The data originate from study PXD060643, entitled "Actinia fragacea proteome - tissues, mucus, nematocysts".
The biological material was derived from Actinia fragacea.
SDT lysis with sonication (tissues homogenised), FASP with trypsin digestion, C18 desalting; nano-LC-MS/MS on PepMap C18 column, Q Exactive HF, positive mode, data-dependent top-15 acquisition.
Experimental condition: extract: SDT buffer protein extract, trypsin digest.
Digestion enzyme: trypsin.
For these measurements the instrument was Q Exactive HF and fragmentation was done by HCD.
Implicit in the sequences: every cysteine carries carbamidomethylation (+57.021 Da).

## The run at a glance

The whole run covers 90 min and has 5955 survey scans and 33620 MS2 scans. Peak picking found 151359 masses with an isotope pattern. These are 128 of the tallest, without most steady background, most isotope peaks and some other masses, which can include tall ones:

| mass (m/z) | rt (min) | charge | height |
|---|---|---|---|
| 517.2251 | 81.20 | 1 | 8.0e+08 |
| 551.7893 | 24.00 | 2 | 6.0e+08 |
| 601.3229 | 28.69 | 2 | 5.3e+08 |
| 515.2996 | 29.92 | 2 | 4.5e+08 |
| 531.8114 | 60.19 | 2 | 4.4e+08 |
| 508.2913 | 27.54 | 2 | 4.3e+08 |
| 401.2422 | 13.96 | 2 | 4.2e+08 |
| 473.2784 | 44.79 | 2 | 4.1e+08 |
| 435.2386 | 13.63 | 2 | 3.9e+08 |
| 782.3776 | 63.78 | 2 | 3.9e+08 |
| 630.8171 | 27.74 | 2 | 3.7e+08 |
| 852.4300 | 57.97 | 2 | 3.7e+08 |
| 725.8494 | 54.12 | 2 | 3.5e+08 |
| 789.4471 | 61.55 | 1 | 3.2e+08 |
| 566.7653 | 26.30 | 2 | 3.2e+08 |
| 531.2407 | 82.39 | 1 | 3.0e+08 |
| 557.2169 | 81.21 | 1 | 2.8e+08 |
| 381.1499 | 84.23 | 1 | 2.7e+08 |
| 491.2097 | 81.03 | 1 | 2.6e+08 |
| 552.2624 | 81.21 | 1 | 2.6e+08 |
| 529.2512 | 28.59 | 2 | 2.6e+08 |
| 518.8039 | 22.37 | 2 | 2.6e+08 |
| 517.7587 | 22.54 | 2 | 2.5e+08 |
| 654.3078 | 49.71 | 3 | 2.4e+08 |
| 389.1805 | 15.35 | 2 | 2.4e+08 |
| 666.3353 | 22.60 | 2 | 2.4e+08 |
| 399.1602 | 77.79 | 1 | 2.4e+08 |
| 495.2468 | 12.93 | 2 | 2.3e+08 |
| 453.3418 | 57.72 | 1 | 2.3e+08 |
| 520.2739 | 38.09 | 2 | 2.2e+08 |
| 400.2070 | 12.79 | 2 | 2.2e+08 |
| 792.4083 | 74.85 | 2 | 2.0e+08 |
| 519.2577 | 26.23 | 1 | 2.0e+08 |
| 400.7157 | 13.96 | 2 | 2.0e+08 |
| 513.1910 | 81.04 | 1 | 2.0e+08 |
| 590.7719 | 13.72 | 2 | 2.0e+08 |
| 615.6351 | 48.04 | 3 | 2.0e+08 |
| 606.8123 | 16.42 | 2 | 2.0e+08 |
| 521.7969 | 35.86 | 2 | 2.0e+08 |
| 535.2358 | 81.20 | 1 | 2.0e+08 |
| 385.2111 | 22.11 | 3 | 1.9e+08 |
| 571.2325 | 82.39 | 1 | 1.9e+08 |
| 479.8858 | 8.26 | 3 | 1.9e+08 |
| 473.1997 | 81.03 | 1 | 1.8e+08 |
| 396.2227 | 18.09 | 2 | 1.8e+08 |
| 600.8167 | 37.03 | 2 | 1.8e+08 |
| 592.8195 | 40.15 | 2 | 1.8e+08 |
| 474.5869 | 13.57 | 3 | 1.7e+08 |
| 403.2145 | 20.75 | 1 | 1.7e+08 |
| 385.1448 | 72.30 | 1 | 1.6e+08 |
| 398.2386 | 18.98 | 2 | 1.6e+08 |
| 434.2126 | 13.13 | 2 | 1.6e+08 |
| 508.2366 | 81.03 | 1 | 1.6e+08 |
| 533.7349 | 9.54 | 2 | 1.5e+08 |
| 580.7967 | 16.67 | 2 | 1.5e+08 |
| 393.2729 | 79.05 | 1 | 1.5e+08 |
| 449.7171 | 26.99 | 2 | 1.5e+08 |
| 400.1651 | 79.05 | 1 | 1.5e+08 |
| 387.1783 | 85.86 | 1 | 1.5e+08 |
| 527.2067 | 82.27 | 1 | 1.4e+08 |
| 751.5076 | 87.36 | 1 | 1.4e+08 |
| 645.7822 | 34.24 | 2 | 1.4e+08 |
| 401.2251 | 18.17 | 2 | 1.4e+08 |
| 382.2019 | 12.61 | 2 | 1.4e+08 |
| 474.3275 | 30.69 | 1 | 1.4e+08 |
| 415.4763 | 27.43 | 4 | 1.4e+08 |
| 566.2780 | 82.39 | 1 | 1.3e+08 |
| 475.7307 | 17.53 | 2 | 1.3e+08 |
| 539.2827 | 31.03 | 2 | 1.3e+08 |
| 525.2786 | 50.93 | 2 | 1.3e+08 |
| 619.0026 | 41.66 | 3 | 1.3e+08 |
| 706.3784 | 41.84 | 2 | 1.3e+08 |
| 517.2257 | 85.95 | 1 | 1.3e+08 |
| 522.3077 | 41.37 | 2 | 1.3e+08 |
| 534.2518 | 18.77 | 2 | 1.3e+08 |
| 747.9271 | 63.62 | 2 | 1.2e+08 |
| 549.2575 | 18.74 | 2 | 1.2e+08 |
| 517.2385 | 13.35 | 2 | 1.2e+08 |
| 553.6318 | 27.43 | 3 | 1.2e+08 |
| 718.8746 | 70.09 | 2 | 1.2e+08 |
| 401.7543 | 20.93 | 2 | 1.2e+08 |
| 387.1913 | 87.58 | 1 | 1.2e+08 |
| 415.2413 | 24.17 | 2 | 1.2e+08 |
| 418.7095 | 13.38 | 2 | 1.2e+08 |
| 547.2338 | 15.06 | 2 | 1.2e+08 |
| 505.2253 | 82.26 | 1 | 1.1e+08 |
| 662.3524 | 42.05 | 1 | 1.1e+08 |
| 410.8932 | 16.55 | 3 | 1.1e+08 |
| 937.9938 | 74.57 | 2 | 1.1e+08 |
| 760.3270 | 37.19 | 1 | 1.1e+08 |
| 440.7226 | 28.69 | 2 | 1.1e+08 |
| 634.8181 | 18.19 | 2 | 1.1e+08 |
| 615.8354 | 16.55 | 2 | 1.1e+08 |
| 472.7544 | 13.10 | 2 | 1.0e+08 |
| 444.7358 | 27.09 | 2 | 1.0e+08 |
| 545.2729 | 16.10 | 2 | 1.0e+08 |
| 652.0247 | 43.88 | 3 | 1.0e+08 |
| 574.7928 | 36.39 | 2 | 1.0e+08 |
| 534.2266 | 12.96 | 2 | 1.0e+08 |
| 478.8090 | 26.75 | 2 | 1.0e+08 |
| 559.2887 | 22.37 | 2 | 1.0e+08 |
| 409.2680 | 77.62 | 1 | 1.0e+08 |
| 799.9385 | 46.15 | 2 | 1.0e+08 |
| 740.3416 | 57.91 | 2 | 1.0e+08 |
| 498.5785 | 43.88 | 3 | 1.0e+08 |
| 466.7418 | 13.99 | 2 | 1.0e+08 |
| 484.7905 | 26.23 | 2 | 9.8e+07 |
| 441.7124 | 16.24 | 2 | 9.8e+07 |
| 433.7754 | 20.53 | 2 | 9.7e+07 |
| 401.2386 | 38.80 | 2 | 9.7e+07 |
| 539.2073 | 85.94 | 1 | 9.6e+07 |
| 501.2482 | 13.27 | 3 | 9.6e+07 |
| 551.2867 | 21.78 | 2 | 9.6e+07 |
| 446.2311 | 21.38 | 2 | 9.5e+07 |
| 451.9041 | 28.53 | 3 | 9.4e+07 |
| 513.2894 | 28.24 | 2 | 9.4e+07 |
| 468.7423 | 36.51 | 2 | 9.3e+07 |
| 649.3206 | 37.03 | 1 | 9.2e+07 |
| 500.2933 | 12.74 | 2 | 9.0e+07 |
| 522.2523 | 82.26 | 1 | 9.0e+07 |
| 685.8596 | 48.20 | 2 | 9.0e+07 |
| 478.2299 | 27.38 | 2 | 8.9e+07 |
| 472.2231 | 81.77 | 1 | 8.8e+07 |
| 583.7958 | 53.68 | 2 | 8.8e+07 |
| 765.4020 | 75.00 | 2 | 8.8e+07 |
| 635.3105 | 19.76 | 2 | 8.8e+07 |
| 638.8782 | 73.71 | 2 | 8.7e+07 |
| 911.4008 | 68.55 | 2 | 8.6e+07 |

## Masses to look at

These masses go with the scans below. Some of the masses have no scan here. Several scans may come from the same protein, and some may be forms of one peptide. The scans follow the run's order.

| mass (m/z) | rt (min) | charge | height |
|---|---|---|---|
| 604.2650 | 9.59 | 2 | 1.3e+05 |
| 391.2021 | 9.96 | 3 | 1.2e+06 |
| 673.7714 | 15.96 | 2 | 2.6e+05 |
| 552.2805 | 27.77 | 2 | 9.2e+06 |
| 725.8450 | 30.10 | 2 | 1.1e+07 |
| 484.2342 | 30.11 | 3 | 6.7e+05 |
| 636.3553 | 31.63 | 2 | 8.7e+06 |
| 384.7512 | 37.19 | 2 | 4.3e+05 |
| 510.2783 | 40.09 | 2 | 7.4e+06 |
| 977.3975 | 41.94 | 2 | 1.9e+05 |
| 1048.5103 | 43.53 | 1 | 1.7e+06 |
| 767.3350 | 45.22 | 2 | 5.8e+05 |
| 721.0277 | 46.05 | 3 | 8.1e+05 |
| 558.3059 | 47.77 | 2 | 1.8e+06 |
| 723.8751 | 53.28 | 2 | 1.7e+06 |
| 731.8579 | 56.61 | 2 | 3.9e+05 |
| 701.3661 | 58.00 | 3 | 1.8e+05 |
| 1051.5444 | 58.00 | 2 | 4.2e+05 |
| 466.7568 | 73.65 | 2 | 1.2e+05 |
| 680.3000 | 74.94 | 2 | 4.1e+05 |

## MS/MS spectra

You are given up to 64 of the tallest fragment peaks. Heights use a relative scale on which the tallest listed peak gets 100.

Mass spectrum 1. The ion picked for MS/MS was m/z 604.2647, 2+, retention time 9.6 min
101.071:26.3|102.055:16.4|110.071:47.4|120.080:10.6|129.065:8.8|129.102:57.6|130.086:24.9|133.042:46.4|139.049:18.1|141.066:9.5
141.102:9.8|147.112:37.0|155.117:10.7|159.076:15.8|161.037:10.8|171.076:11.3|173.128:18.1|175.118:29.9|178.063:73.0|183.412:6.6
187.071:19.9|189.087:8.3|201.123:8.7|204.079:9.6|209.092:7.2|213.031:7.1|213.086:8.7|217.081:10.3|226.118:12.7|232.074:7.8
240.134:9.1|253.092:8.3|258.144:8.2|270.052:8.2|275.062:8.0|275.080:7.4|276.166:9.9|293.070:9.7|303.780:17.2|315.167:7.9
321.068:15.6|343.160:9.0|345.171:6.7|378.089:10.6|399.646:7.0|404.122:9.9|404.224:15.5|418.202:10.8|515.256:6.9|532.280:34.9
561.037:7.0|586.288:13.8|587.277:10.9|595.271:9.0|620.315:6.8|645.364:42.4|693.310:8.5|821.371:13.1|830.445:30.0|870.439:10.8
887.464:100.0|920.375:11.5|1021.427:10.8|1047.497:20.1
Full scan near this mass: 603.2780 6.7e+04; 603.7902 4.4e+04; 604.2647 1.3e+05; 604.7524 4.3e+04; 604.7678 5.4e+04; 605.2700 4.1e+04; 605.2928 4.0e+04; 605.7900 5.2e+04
Top hit: CCGGQLQQTR (prob. 99%)
From: Uncharacterized protein LOC116299068 (LOC116299068, A0A6P8I6G8, Actinia tenebrosa)
Fragment ions:
- 101.071: imm(Q)
- 133.042: a1
- 175.118: y1
- 275.080: internal CGG
- 276.166: y2
- 293.070: a2
- 321.068: b2
- 378.089: b3
- 404.224: y3
- 515.256: y4-NH3
- 532.280: y4
- 645.364: y5
- 830.445: y7
- 870.439: y8-NH3
- 887.464: y8
- 1047.497: y9

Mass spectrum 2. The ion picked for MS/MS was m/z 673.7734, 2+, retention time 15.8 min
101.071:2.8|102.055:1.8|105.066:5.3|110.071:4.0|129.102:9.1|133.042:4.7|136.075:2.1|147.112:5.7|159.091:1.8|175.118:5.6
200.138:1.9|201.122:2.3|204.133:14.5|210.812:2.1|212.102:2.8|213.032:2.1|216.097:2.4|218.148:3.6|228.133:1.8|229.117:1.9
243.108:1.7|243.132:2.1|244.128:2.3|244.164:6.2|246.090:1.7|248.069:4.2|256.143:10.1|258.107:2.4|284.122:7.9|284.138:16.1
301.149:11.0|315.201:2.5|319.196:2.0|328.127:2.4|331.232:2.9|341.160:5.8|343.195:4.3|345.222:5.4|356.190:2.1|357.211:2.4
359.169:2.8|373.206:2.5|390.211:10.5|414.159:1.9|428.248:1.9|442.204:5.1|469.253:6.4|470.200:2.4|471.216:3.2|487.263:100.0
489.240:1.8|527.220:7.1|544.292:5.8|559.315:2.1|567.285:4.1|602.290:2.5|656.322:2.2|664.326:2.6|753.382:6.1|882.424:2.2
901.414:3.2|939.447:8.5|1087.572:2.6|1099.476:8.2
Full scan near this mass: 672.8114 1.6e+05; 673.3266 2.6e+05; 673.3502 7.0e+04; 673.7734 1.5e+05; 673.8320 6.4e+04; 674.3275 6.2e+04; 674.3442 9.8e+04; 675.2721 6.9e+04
Top hit: SCCGESVYQTR (prob. 90%)
From: Uncharacterized protein LOC116299068 (LOC116299068, A0A6P8I6G8, Actinia tenebrosa)
Fragment ions:
- 101.071: imm(Q)
- 102.055: imm(E)
- 133.042: imm(C(cam))
- 136.075: imm(Y)
- 175.118: y1
- 248.069: b2
- 567.285: y4
- 753.382: y6
- 882.424: y7
- 939.447: y8
- 1099.476: y9

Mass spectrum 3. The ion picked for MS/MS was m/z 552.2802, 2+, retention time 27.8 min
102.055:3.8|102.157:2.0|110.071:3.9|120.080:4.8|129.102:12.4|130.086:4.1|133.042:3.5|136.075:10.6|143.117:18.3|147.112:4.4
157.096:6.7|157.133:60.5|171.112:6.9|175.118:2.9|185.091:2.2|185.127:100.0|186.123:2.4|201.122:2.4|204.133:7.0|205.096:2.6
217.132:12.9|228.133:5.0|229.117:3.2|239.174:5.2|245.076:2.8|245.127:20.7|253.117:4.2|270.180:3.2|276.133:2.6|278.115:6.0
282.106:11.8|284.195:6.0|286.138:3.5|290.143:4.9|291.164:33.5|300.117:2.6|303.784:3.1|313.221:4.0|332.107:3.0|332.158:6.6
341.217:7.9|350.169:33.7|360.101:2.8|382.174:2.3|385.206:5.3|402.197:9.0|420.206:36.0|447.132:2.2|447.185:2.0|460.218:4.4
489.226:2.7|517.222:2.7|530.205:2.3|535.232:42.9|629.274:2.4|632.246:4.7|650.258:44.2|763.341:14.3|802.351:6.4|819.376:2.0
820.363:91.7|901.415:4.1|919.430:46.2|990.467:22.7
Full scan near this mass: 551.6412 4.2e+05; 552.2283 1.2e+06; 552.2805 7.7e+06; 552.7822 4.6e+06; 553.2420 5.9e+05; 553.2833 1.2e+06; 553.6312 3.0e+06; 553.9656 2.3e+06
Top hit: none found

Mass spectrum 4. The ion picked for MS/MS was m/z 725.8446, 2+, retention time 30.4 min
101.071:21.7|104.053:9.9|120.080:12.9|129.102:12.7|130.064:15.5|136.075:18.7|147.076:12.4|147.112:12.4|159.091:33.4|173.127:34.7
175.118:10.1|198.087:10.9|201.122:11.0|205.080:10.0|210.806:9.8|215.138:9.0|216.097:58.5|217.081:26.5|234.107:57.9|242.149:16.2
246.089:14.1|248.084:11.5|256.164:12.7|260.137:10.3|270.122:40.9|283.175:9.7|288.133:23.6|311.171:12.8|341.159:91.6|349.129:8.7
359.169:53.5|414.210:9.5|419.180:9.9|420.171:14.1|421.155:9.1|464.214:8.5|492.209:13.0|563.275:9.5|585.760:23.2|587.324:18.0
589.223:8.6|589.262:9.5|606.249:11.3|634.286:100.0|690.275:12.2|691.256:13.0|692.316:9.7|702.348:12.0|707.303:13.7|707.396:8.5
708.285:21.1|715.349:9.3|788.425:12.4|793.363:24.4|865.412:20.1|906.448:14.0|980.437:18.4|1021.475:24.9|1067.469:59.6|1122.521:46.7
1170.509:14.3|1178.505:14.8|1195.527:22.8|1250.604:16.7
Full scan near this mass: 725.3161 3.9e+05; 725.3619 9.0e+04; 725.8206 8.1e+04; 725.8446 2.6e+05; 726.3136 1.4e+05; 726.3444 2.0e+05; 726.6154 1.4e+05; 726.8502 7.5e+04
Top hit: GGTLTDLTENSASGK (prob. 90%)
From: SWI/SNF complex subunit SMARCC2-like (LOC116287162, A0A6P8H2M2, Actinia tenebrosa)
Fragment ions:
- 129.102: y1-H2O
- 147.112: y1
- 198.087: b3-H2O
- 216.097: b3
- 311.171: b4-H2O
- 563.275: y6
- 692.316: y7
- 793.363: y8
- 906.448: y9
- 1021.475: y10
- 1122.521: y11

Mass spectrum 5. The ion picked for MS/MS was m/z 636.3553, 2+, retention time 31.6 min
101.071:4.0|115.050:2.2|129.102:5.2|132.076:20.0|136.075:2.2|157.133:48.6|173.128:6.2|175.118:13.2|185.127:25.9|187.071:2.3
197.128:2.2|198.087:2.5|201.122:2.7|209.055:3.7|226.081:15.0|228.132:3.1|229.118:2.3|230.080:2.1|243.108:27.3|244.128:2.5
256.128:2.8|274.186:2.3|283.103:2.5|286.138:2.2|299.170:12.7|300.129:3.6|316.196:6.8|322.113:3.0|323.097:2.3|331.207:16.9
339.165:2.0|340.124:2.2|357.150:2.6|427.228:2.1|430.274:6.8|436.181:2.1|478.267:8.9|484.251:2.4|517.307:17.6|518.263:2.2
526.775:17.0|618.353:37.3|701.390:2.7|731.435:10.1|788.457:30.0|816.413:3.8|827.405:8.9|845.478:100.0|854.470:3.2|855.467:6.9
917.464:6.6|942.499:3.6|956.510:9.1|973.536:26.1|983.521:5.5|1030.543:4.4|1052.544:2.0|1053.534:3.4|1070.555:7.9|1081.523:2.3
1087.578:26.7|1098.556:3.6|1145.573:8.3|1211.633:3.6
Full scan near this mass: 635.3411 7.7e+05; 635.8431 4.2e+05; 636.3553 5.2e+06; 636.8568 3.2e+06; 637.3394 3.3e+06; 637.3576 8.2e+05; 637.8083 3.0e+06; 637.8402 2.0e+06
Top hit: AINQGGLTSVGVR (prob. 99%)
From: Proteasome subunit alpha type (LOC116294897, A0A6P8HSN0, Actinia tenebrosa)
Fragment ions:
- 101.071: imm(Q)
- 115.050: internal GG
- 157.133: a2
- 175.118: y1
- 185.127: b2
- 228.132: internal IN
- 243.108: internal NQ
- 244.128: internal SVG
- 274.186: y2
- 299.170: b3
- 300.129: internal NQG
- 331.207: y3
- 357.150: internal NQGG
- 427.228: b4
- 430.274: y4
- 478.267: y10-H2O++
- 484.251: b5
- 517.307: y5
- 618.353: y6
- 731.435: y7
- 788.457: y8
- 845.478: y9
- 956.510: y10-NH3
- 973.536: y10
- 1070.555: y11-NH3
- 1087.578: y11

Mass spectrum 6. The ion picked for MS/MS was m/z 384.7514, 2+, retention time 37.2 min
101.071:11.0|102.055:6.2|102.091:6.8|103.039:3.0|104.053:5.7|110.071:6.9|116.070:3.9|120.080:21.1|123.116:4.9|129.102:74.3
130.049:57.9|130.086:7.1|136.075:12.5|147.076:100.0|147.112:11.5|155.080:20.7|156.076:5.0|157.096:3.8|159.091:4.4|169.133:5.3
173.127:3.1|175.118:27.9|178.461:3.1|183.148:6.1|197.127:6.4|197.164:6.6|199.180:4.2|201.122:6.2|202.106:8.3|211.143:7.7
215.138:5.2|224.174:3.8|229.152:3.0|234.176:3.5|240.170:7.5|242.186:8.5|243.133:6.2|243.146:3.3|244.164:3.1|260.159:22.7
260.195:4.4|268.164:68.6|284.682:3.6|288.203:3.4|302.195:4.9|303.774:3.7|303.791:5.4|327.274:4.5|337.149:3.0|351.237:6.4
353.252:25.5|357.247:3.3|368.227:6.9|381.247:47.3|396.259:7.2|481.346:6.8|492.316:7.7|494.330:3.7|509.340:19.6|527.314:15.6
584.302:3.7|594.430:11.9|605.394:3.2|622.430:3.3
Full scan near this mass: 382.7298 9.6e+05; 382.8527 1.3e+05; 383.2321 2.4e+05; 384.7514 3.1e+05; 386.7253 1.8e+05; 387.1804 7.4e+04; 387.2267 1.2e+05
Top hit: KLPGLLQ (prob. 90%)
From: dihydroxy-acid dehydratase (LOC116304635, A0A6P8IVZ7, Actinia tenebrosa)
Fragment ions:
- 101.071: imm(Q)
- 130.049: y1-NH3
- 147.076: y1
- 224.174: b2-H2O
- 242.186: b2
- 243.133: y2-NH3
- 260.159: y2
- 268.164: internal LPG
- 381.247: internal LPGL
- 396.259: b4
- 481.346: a5
- 492.316: b5-NH3
- 509.340: b5
- 527.314: y5
- 594.430: a6
- 605.394: b6-NH3
- 622.430: b6

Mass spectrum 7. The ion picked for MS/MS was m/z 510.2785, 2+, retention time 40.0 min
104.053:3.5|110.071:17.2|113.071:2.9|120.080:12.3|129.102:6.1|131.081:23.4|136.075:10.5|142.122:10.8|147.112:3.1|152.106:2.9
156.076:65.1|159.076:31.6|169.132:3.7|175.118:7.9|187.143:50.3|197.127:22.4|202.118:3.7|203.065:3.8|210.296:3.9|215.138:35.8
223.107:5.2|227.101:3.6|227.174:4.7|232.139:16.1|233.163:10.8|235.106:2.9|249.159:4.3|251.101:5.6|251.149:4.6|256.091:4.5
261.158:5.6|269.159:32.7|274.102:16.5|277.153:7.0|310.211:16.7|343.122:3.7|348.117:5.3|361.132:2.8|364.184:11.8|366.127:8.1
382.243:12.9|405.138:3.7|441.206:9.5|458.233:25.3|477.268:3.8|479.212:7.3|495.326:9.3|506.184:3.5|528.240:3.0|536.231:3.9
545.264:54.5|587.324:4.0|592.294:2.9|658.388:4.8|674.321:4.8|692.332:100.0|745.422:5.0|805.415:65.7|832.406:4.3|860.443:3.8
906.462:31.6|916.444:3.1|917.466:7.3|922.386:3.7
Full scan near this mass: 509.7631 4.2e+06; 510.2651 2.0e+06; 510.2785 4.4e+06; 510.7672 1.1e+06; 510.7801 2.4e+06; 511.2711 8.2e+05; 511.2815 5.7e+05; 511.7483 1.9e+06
Top hit: ITIFSPEGR (prob. 99%)
From: Proteasome subunit alpha type (LOC116294897, A0A6P8HSN0, Actinia tenebrosa)
Fragment ions:
- 120.080: imm(F)
- 175.118: y1
- 187.143: a2
- 197.127: b2-H2O
- 215.138: b2
- 227.101: internal PE
- 232.139: y2
- 233.163: internal IF-CO
- 235.106: internal FS
- 261.158: internal IF
- 310.211: b3-H2O
- 441.206: y4-NH3
- 458.233: y4
- 528.240: y5-NH3
- 545.264: y5
- 674.321: y6-H2O
- 692.332: y6
- 805.415: y7
- 906.462: y8

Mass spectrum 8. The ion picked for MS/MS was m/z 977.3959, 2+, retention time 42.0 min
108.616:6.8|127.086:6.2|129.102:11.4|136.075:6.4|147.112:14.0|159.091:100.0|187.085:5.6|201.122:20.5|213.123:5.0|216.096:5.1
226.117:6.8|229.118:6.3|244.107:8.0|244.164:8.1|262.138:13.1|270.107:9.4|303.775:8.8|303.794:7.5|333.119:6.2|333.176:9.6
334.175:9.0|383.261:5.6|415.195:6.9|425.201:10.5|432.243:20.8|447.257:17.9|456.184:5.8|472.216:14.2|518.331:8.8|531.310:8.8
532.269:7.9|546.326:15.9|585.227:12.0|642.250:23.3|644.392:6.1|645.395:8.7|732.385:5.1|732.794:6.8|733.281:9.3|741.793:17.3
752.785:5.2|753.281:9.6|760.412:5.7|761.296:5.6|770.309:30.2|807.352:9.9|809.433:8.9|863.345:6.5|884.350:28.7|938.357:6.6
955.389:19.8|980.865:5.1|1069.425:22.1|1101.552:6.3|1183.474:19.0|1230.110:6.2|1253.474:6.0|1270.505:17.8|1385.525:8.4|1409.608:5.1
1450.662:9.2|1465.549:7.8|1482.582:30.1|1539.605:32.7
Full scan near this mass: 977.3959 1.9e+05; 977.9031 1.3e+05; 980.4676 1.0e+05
Top hit: DLWGPDSNNANQGCYDK (prob. 90%)
From: Uncharacterized protein LOC116286609 (LOC116286609, A0A6P8H8E7, Actinia tenebrosa)
Fragment ions:
- 129.102: y1-H2O
- 136.075: imm(Y)
- 147.112: y1
- 159.091: imm(W)
- 201.122: a2
- 229.118: b2
- 244.107: internal WG
- 262.138: y2
- 270.107: internal GPD
- 415.195: b3
- 425.201: y3
- 456.184: internal WGPD
- 472.216: b4
- 585.227: y4
- 642.250: y5
- 732.794: y13-H2O++
- 733.281: y13-NH3++
- 741.793: y13++
- 753.281: y6-NH3
- 761.296: y14-H2O++
- 770.309: y6
- 863.345: y15++
- 884.350: y7
- 938.357: y8-NH3
- 955.389: y8
- 1069.425: y9
- 1183.474: y10
- 1253.474: y11-NH3
- 1270.505: y11
- 1385.525: y12
- 1465.549: y13-NH3
- 1482.582: y13
- 1539.605: y14

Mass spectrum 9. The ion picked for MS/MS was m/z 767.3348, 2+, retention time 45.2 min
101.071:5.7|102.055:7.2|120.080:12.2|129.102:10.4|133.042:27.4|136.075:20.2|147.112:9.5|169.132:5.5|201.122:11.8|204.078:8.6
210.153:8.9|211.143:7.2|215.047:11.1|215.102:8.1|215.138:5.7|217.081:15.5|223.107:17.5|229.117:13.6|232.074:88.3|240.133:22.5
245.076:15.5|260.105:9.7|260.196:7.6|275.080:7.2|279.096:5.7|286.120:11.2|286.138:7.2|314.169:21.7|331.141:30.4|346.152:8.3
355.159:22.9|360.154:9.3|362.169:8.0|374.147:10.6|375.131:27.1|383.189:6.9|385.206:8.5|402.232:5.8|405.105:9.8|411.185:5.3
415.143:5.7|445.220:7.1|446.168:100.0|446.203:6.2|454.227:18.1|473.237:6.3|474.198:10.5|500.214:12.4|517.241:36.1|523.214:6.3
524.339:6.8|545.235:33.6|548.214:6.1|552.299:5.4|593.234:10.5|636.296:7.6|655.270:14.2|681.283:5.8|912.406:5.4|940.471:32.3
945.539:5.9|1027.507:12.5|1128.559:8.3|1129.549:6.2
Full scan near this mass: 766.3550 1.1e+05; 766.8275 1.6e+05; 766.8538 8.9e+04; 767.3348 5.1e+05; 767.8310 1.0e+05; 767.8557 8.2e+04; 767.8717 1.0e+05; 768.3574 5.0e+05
Top hit: DECTSPSGFYELK via the M+1 peak (prob. 90%)
From: Uncharacterized protein LOC116296688 (LOC116296688, A0A6P8HZ90, Actinia tenebrosa)
Fragment ions:
- 102.055: imm(E)
- 120.080: imm(F)
- 129.102: y1-H2O
- 133.042: imm(C(cam))
- 136.075: imm(Y)
- 147.112: y1
- 217.081: a2
- 245.076: b2
- 260.196: y2
- 405.105: b3
- 552.299: y4
- 940.471: y8
- 1027.507: y9
- 1128.559: y10

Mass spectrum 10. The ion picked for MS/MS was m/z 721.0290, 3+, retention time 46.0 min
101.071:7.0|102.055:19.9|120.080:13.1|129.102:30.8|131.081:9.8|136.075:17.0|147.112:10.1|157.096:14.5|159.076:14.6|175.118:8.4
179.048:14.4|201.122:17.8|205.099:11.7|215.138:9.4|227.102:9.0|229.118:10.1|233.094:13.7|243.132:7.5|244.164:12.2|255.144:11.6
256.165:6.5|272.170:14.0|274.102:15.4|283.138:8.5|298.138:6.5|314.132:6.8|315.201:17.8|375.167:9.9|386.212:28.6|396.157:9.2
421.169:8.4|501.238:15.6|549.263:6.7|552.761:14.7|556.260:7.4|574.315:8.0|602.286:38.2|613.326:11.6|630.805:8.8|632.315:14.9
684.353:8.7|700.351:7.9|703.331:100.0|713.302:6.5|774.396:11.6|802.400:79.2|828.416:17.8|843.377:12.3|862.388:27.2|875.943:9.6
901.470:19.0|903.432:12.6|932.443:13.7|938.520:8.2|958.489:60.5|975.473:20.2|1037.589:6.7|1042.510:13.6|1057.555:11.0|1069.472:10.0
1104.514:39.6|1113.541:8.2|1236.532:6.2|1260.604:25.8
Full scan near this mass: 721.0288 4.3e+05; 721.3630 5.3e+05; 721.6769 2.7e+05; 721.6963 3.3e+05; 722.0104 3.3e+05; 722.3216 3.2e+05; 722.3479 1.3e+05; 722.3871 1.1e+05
Top hit: SADFKPSEIEVGVVTTDNPR (prob. 99%)
From: Proteasome subunit alpha type (LOC116294897, A0A6P8HSN0, Actinia tenebrosa)
Fragment ions:
- 102.055: imm(E)
- 120.080: imm(F)
- 129.102: internal VG-CO
- 131.081: a2
- 157.096: internal VG
- 159.076: b2
- 175.118: y1
- 201.122: internal VT
- 215.138: internal EI-CO
- 229.118: internal EV
- 243.132: internal EI
- 255.144: y2-NH3
- 256.165: internal VGV
- 272.170: y2
- 274.102: b3
- 314.132: internal PSE
- 386.212: y3
- 421.169: b4
- 501.238: y4
- 549.263: b5
- 552.761: b10++
- 556.260: internal PSEIE
- 602.286: y5
- 630.805: b12++
- 703.331: y6
- 802.400: y7
- 862.388: b8
- 901.470: y8
- 958.489: y9
- 975.473: b9
- 1057.555: y10
- 1104.514: b10
- 1260.604: b12

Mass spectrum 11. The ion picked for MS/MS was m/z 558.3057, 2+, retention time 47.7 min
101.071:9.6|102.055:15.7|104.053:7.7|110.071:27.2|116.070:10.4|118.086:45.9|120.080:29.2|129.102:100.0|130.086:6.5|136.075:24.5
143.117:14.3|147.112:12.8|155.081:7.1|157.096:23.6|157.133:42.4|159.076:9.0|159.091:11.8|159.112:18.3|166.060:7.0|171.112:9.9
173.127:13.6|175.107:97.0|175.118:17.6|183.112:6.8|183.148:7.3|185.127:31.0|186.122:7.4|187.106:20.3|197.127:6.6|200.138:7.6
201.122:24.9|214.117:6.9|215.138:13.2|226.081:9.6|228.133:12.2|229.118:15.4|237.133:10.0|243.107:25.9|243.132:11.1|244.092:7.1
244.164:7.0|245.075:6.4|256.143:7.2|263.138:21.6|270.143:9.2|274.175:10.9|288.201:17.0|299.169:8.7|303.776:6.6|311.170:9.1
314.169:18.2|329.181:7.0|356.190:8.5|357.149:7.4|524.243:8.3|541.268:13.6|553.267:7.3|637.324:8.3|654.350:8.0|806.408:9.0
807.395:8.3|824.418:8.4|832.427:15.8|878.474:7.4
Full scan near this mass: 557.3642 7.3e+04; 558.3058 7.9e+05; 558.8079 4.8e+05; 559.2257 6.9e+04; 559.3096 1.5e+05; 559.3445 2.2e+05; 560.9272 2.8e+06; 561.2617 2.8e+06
Compared with scan 5, the neutral mass is about 156.10 Da lighter. The peaks in common include scan 5's b2 and b3. Shifted by that mass: that scan's y2 to 118.086 (y1 here), y3 to 175.107 (y2 here), y4 to 274.175 (y3 here).
Top hit: AINQGGLTSVGV (prob. 99%)
From: Proteasome subunit alpha type (LOC116294897, A0A6P8HSN0, Actinia tenebrosa)
Fragment ions:
- 101.071: imm(Q)
- 118.086: y1
- 157.096: y2-H2O
- 157.133: a2
- 175.107: y2
- 185.127: b2
- 228.133: internal GGL
- 243.107: internal QGG
- 274.175: y3
- 299.169: b3
- 329.181: internal GGLT
- 356.190: internal INQ
- 357.149: internal NQGG
- 524.243: b6-NH3
- 541.268: b6
- 637.324: b7-NH3
- 654.350: b7
- 824.418: b9-H2O

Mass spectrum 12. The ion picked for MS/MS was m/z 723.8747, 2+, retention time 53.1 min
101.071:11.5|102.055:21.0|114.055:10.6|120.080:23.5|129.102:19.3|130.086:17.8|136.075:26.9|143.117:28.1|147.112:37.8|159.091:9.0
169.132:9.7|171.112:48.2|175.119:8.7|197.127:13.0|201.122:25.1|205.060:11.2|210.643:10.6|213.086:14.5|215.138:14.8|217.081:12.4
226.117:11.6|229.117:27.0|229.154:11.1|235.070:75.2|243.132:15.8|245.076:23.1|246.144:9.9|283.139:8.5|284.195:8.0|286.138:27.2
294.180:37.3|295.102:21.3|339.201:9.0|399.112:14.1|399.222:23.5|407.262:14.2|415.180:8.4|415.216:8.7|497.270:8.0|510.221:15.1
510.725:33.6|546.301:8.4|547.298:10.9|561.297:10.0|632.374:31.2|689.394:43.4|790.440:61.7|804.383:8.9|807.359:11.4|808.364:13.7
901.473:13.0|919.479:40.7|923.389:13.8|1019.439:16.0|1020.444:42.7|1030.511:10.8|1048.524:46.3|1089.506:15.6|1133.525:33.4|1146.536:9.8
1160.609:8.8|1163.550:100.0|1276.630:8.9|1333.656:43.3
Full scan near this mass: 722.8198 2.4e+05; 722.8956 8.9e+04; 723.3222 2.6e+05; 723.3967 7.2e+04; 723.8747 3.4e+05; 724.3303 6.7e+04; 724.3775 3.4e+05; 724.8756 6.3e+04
Top hit: IGIDEETGPQLFK (prob. 99%)
From: Proteasome subunit alpha type (LOC116294897, A0A6P8HSN0, Actinia tenebrosa)
Fragment ions:
- 101.071: imm(Q)
- 102.055: imm(E)
- 120.080: imm(F)
- 129.102: y1-H2O
- 130.086: y1-NH3
- 143.117: a2
- 147.112: y1
- 171.112: b2
- 201.122: internal ID-CO
- 217.081: internal DE-CO
- 226.117: internal PQ
- 229.117: internal ID
- 245.076: internal DE
- 283.139: internal GPQ
- 284.195: b3
- 286.138: internal GID
- 294.180: y2
- 339.201: internal PQL
- 399.222: b4
- 407.262: y3
- 415.180: internal GIDE
- 632.374: y5
- 689.394: y6
- 790.440: y7
- 901.473: y8-H2O
- 919.479: y8
- 1030.511: y9-H2O
- 1048.524: y9
- 1163.550: y10
- 1276.630: y11
- 1333.656: y12

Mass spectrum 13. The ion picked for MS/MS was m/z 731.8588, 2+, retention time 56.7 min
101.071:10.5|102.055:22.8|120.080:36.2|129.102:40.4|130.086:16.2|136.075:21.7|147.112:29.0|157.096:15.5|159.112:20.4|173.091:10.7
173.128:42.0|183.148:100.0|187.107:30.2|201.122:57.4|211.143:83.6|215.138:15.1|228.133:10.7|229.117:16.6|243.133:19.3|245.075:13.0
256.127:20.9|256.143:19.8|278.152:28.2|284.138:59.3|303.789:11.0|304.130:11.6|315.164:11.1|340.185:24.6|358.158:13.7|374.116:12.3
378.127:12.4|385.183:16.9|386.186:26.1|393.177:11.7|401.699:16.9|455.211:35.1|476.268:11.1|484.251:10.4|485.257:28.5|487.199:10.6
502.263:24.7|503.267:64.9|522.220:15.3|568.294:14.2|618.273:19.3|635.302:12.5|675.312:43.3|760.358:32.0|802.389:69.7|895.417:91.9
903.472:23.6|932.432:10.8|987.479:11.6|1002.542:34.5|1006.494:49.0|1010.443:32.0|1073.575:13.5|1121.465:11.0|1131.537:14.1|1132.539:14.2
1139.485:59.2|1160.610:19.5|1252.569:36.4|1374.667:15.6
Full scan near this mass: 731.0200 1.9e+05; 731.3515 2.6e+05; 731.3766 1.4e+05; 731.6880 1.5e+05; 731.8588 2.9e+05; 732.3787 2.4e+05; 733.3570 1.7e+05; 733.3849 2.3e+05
Top hit: LPIEDPYLEDMK (prob. 99%)
From: SWI/SNF complex subunit SMARCC2-like (LOC116287162, A0A6P8H2M2, Actinia tenebrosa)
Fragment ions:
- 102.055: imm(E)
- 129.102: y1-H2O
- 130.086: y1-NH3
- 136.075: imm(Y)
- 147.112: y1
- 183.148: a2
- 211.143: b2
- 278.152: y2
- 340.185: internal PIE
- 358.158: internal IED
- 393.177: y3
- 455.211: internal PIED
- 522.220: y4
- 568.294: b5
- 618.273: y5-NH3
- 635.302: y5
- 675.312: y11++
- 895.417: y7
- 1010.443: y8
- 1121.465: y9-H2O
- 1139.485: y9
- 1252.569: y10

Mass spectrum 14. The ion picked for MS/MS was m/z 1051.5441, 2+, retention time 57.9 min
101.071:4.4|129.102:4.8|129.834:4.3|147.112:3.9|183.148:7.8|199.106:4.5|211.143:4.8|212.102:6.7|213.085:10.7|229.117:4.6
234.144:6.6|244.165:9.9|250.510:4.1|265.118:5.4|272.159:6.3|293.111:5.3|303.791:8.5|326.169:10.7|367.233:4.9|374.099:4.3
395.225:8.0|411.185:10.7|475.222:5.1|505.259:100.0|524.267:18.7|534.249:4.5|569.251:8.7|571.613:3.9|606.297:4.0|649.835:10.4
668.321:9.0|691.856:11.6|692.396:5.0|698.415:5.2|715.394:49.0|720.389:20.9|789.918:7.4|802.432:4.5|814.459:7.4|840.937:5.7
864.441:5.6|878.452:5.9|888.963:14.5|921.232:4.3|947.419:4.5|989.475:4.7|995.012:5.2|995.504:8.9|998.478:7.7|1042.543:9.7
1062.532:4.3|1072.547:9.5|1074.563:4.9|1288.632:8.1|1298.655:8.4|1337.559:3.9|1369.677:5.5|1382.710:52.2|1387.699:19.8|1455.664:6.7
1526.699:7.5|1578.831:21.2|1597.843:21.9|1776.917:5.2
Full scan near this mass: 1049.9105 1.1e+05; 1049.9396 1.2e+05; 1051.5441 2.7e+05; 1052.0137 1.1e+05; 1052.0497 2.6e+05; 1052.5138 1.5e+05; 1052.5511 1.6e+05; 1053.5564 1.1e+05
Top hit: LPDPTPVPNVEEVPIPSSSK (prob. 90%)
From: SWI/SNF complex subunit SMARCC2-like (LOC116287162, A0A6P8H2M2, Actinia tenebrosa)
Fragment ions:
- 129.102: y1-H2O
- 147.112: y1
- 183.148: a2
- 199.106: internal PT
- 211.143: b2
- 212.102: internal PN
- 213.085: internal PD
- 229.117: internal VE
- 234.144: y2
- 326.169: b3
- 395.225: internal PTPV
- 411.185: internal PDPT
- 505.259: y5
- 524.267: b5
- 569.251: internal PNVEE
- 668.321: internal PNVEEV
- 691.856: y13++
- 692.396: a7
- 715.394: y7
- 720.389: b7
- 789.918: y15++
- 814.459: y8
- 888.963: y17++
- 995.012: y19++
- 1042.543: prec-H2O++
- 1072.547: y10
- 1288.632: b12
- 1369.677: b13-H2O
- 1382.710: y13
- 1387.699: b13
- 1578.831: y15
- 1597.843: b15
- 1776.917: y17

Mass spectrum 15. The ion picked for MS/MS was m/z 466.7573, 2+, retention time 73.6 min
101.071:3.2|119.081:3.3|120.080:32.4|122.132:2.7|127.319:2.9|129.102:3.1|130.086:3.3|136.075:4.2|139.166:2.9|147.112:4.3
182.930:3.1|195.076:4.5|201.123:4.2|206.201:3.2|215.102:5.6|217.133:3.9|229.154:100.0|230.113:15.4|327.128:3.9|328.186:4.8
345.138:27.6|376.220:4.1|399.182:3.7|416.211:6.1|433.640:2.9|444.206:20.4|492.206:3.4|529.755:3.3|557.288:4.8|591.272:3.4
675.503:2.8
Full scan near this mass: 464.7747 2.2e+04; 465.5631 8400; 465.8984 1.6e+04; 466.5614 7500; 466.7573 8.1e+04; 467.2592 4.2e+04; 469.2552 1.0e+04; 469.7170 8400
Top hit: TQDVIFPL (prob. 98%)
From: dihydroxy-acid dehydratase (LOC116304635, A0A6P8IVZ7, Actinia tenebrosa)
Fragment ions:
- 101.071: imm(Q)
- 120.080: imm(F)
- 215.102: internal DV
- 229.154: y2
- 230.113: b2
- 327.128: b3-H2O
- 328.186: internal DVI
- 345.138: b3
- 376.220: y3
- 416.211: a4
- 444.206: b4
- 557.288: b5

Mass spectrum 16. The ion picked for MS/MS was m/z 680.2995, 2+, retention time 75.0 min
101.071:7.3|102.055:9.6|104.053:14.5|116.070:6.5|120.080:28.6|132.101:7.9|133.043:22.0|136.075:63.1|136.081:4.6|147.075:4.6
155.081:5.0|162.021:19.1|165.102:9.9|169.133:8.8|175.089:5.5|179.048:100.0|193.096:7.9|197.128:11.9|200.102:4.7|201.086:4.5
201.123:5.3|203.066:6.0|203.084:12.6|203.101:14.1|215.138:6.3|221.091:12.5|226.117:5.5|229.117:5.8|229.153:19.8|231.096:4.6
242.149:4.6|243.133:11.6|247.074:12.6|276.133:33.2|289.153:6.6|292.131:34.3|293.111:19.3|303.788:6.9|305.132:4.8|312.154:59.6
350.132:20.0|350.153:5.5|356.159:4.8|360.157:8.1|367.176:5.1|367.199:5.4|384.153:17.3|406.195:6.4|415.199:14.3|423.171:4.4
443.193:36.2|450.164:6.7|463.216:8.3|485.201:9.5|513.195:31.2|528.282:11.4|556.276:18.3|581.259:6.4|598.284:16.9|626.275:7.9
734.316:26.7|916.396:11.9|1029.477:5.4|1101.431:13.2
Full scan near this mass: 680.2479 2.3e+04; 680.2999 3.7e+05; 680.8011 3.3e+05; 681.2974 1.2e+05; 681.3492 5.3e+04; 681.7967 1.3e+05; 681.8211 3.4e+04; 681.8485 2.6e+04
Top hit: YGYEIPVDMLC (prob. 99%)
From: Proteasome subunit alpha type (LOC116294897, A0A6P8HSN0, Actinia tenebrosa)
Fragment ions:
- 102.055: imm(E)
- 104.053: imm(M)
- 133.043: imm(C(cam))
- 136.075: imm(Y)
- 179.048: y1
- 193.096: a2
- 221.091: b2
- 292.131: y2
- 312.154: internal PVD
- 350.132: internal GYE
- 356.159: a3
- 360.157: internal DML
- 384.153: b3
- 406.195: internal YEI
- 423.171: y3
- 443.193: internal PVDM
- 463.216: internal GYEI
- 485.201: a4
- 513.195: b4
- 556.276: internal PVDML
- 598.284: a5
- 626.275: b5
- 734.316: y6

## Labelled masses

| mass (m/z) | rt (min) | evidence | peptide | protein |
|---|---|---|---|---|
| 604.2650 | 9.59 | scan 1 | CCGGQLQQTR | Uncharacterized protein LOC116299068 (A0A6P8I6G8) |
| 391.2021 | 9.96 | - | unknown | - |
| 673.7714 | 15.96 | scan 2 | SCCGESVYQTR | Uncharacterized protein LOC116299068 (A0A6P8I6G8) |
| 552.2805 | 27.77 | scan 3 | unknown | - |
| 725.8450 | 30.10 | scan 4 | GGTLTDLTENSASGK | SWI/SNF complex subunit SMARCC2-like (A0A6P8H2M2) |
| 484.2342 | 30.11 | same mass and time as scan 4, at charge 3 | GGTLTDLTENSASGK | SWI/SNF complex subunit SMARCC2-like (A0A6P8H2M2) |
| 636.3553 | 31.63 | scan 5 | AINQGGLTSVGVR | Proteasome subunit alpha type (A0A6P8HSN0) |
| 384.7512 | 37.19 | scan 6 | KLPGLLQ | dihydroxy-acid dehydratase (A0A6P8IVZ7) |
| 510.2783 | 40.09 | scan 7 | ITIFSPEGR | Proteasome subunit alpha type (A0A6P8HSN0) |
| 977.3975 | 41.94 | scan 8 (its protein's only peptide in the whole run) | DLWGPDSNNANQGCYDK | Uncharacterized protein LOC116286609 (A0A6P8H8E7) (rests on one peptide) |
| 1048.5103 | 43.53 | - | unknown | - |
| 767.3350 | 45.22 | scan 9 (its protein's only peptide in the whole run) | DECTSPSGFYELK via the M+1 peak | Uncharacterized protein LOC116296688 (A0A6P8HZ90) (rests on one peptide) |
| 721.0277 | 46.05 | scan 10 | SADFKPSEIEVGVVTTDNPR | Proteasome subunit alpha type (A0A6P8HSN0) |
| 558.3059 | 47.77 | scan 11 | AINQGGLTSVGV | Proteasome subunit alpha type (A0A6P8HSN0) |
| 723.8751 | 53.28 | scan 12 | IGIDEETGPQLFK | Proteasome subunit alpha type (A0A6P8HSN0) |
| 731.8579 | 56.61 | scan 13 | LPIEDPYLEDMK | SWI/SNF complex subunit SMARCC2-like (A0A6P8H2M2) |
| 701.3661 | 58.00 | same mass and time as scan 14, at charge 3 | LPDPTPVPNVEEVPIPSSSK | SWI/SNF complex subunit SMARCC2-like (A0A6P8H2M2) |
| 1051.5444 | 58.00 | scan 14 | LPDPTPVPNVEEVPIPSSSK | SWI/SNF complex subunit SMARCC2-like (A0A6P8H2M2) |
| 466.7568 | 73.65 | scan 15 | TQDVIFPL | dihydroxy-acid dehydratase (A0A6P8IVZ7) |
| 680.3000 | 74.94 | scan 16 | YGYEIPVDMLC | Proteasome subunit alpha type (A0A6P8HSN0) |

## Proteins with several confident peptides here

- Scans 1 and 2: 2 peptides of Uncharacterized protein LOC116299068 (LOC116299068, A0A6P8I6G8, Actinia tenebrosa). These scans cover residues 99-109 and 279-288 of its 342 residues.
- Scans 4, 13 and 14: 3 peptides of SWI/SNF complex subunit SMARCC2-like (LOC116287162, A0A6P8H2M2, Actinia tenebrosa). These scans cover residues 342-361, 372-386 and 664-675 of its 1140 residues.
- Scans 5, 7, 10, 11, 12 and 16: 6 peptides of Proteasome subunit alpha type (LOC116294897, A0A6P8HSN0, Actinia tenebrosa). These scans cover residues 13-21, 31-43, 105-115, 141-153 and 207-226 of its 246 residues.
- Scans 6 and 15: 2 peptides of dihydroxy-acid dehydratase (LOC116304635, A0A6P8IVZ7, Actinia tenebrosa). These scans cover residues 359-366 and 532-538 of its 554 residues.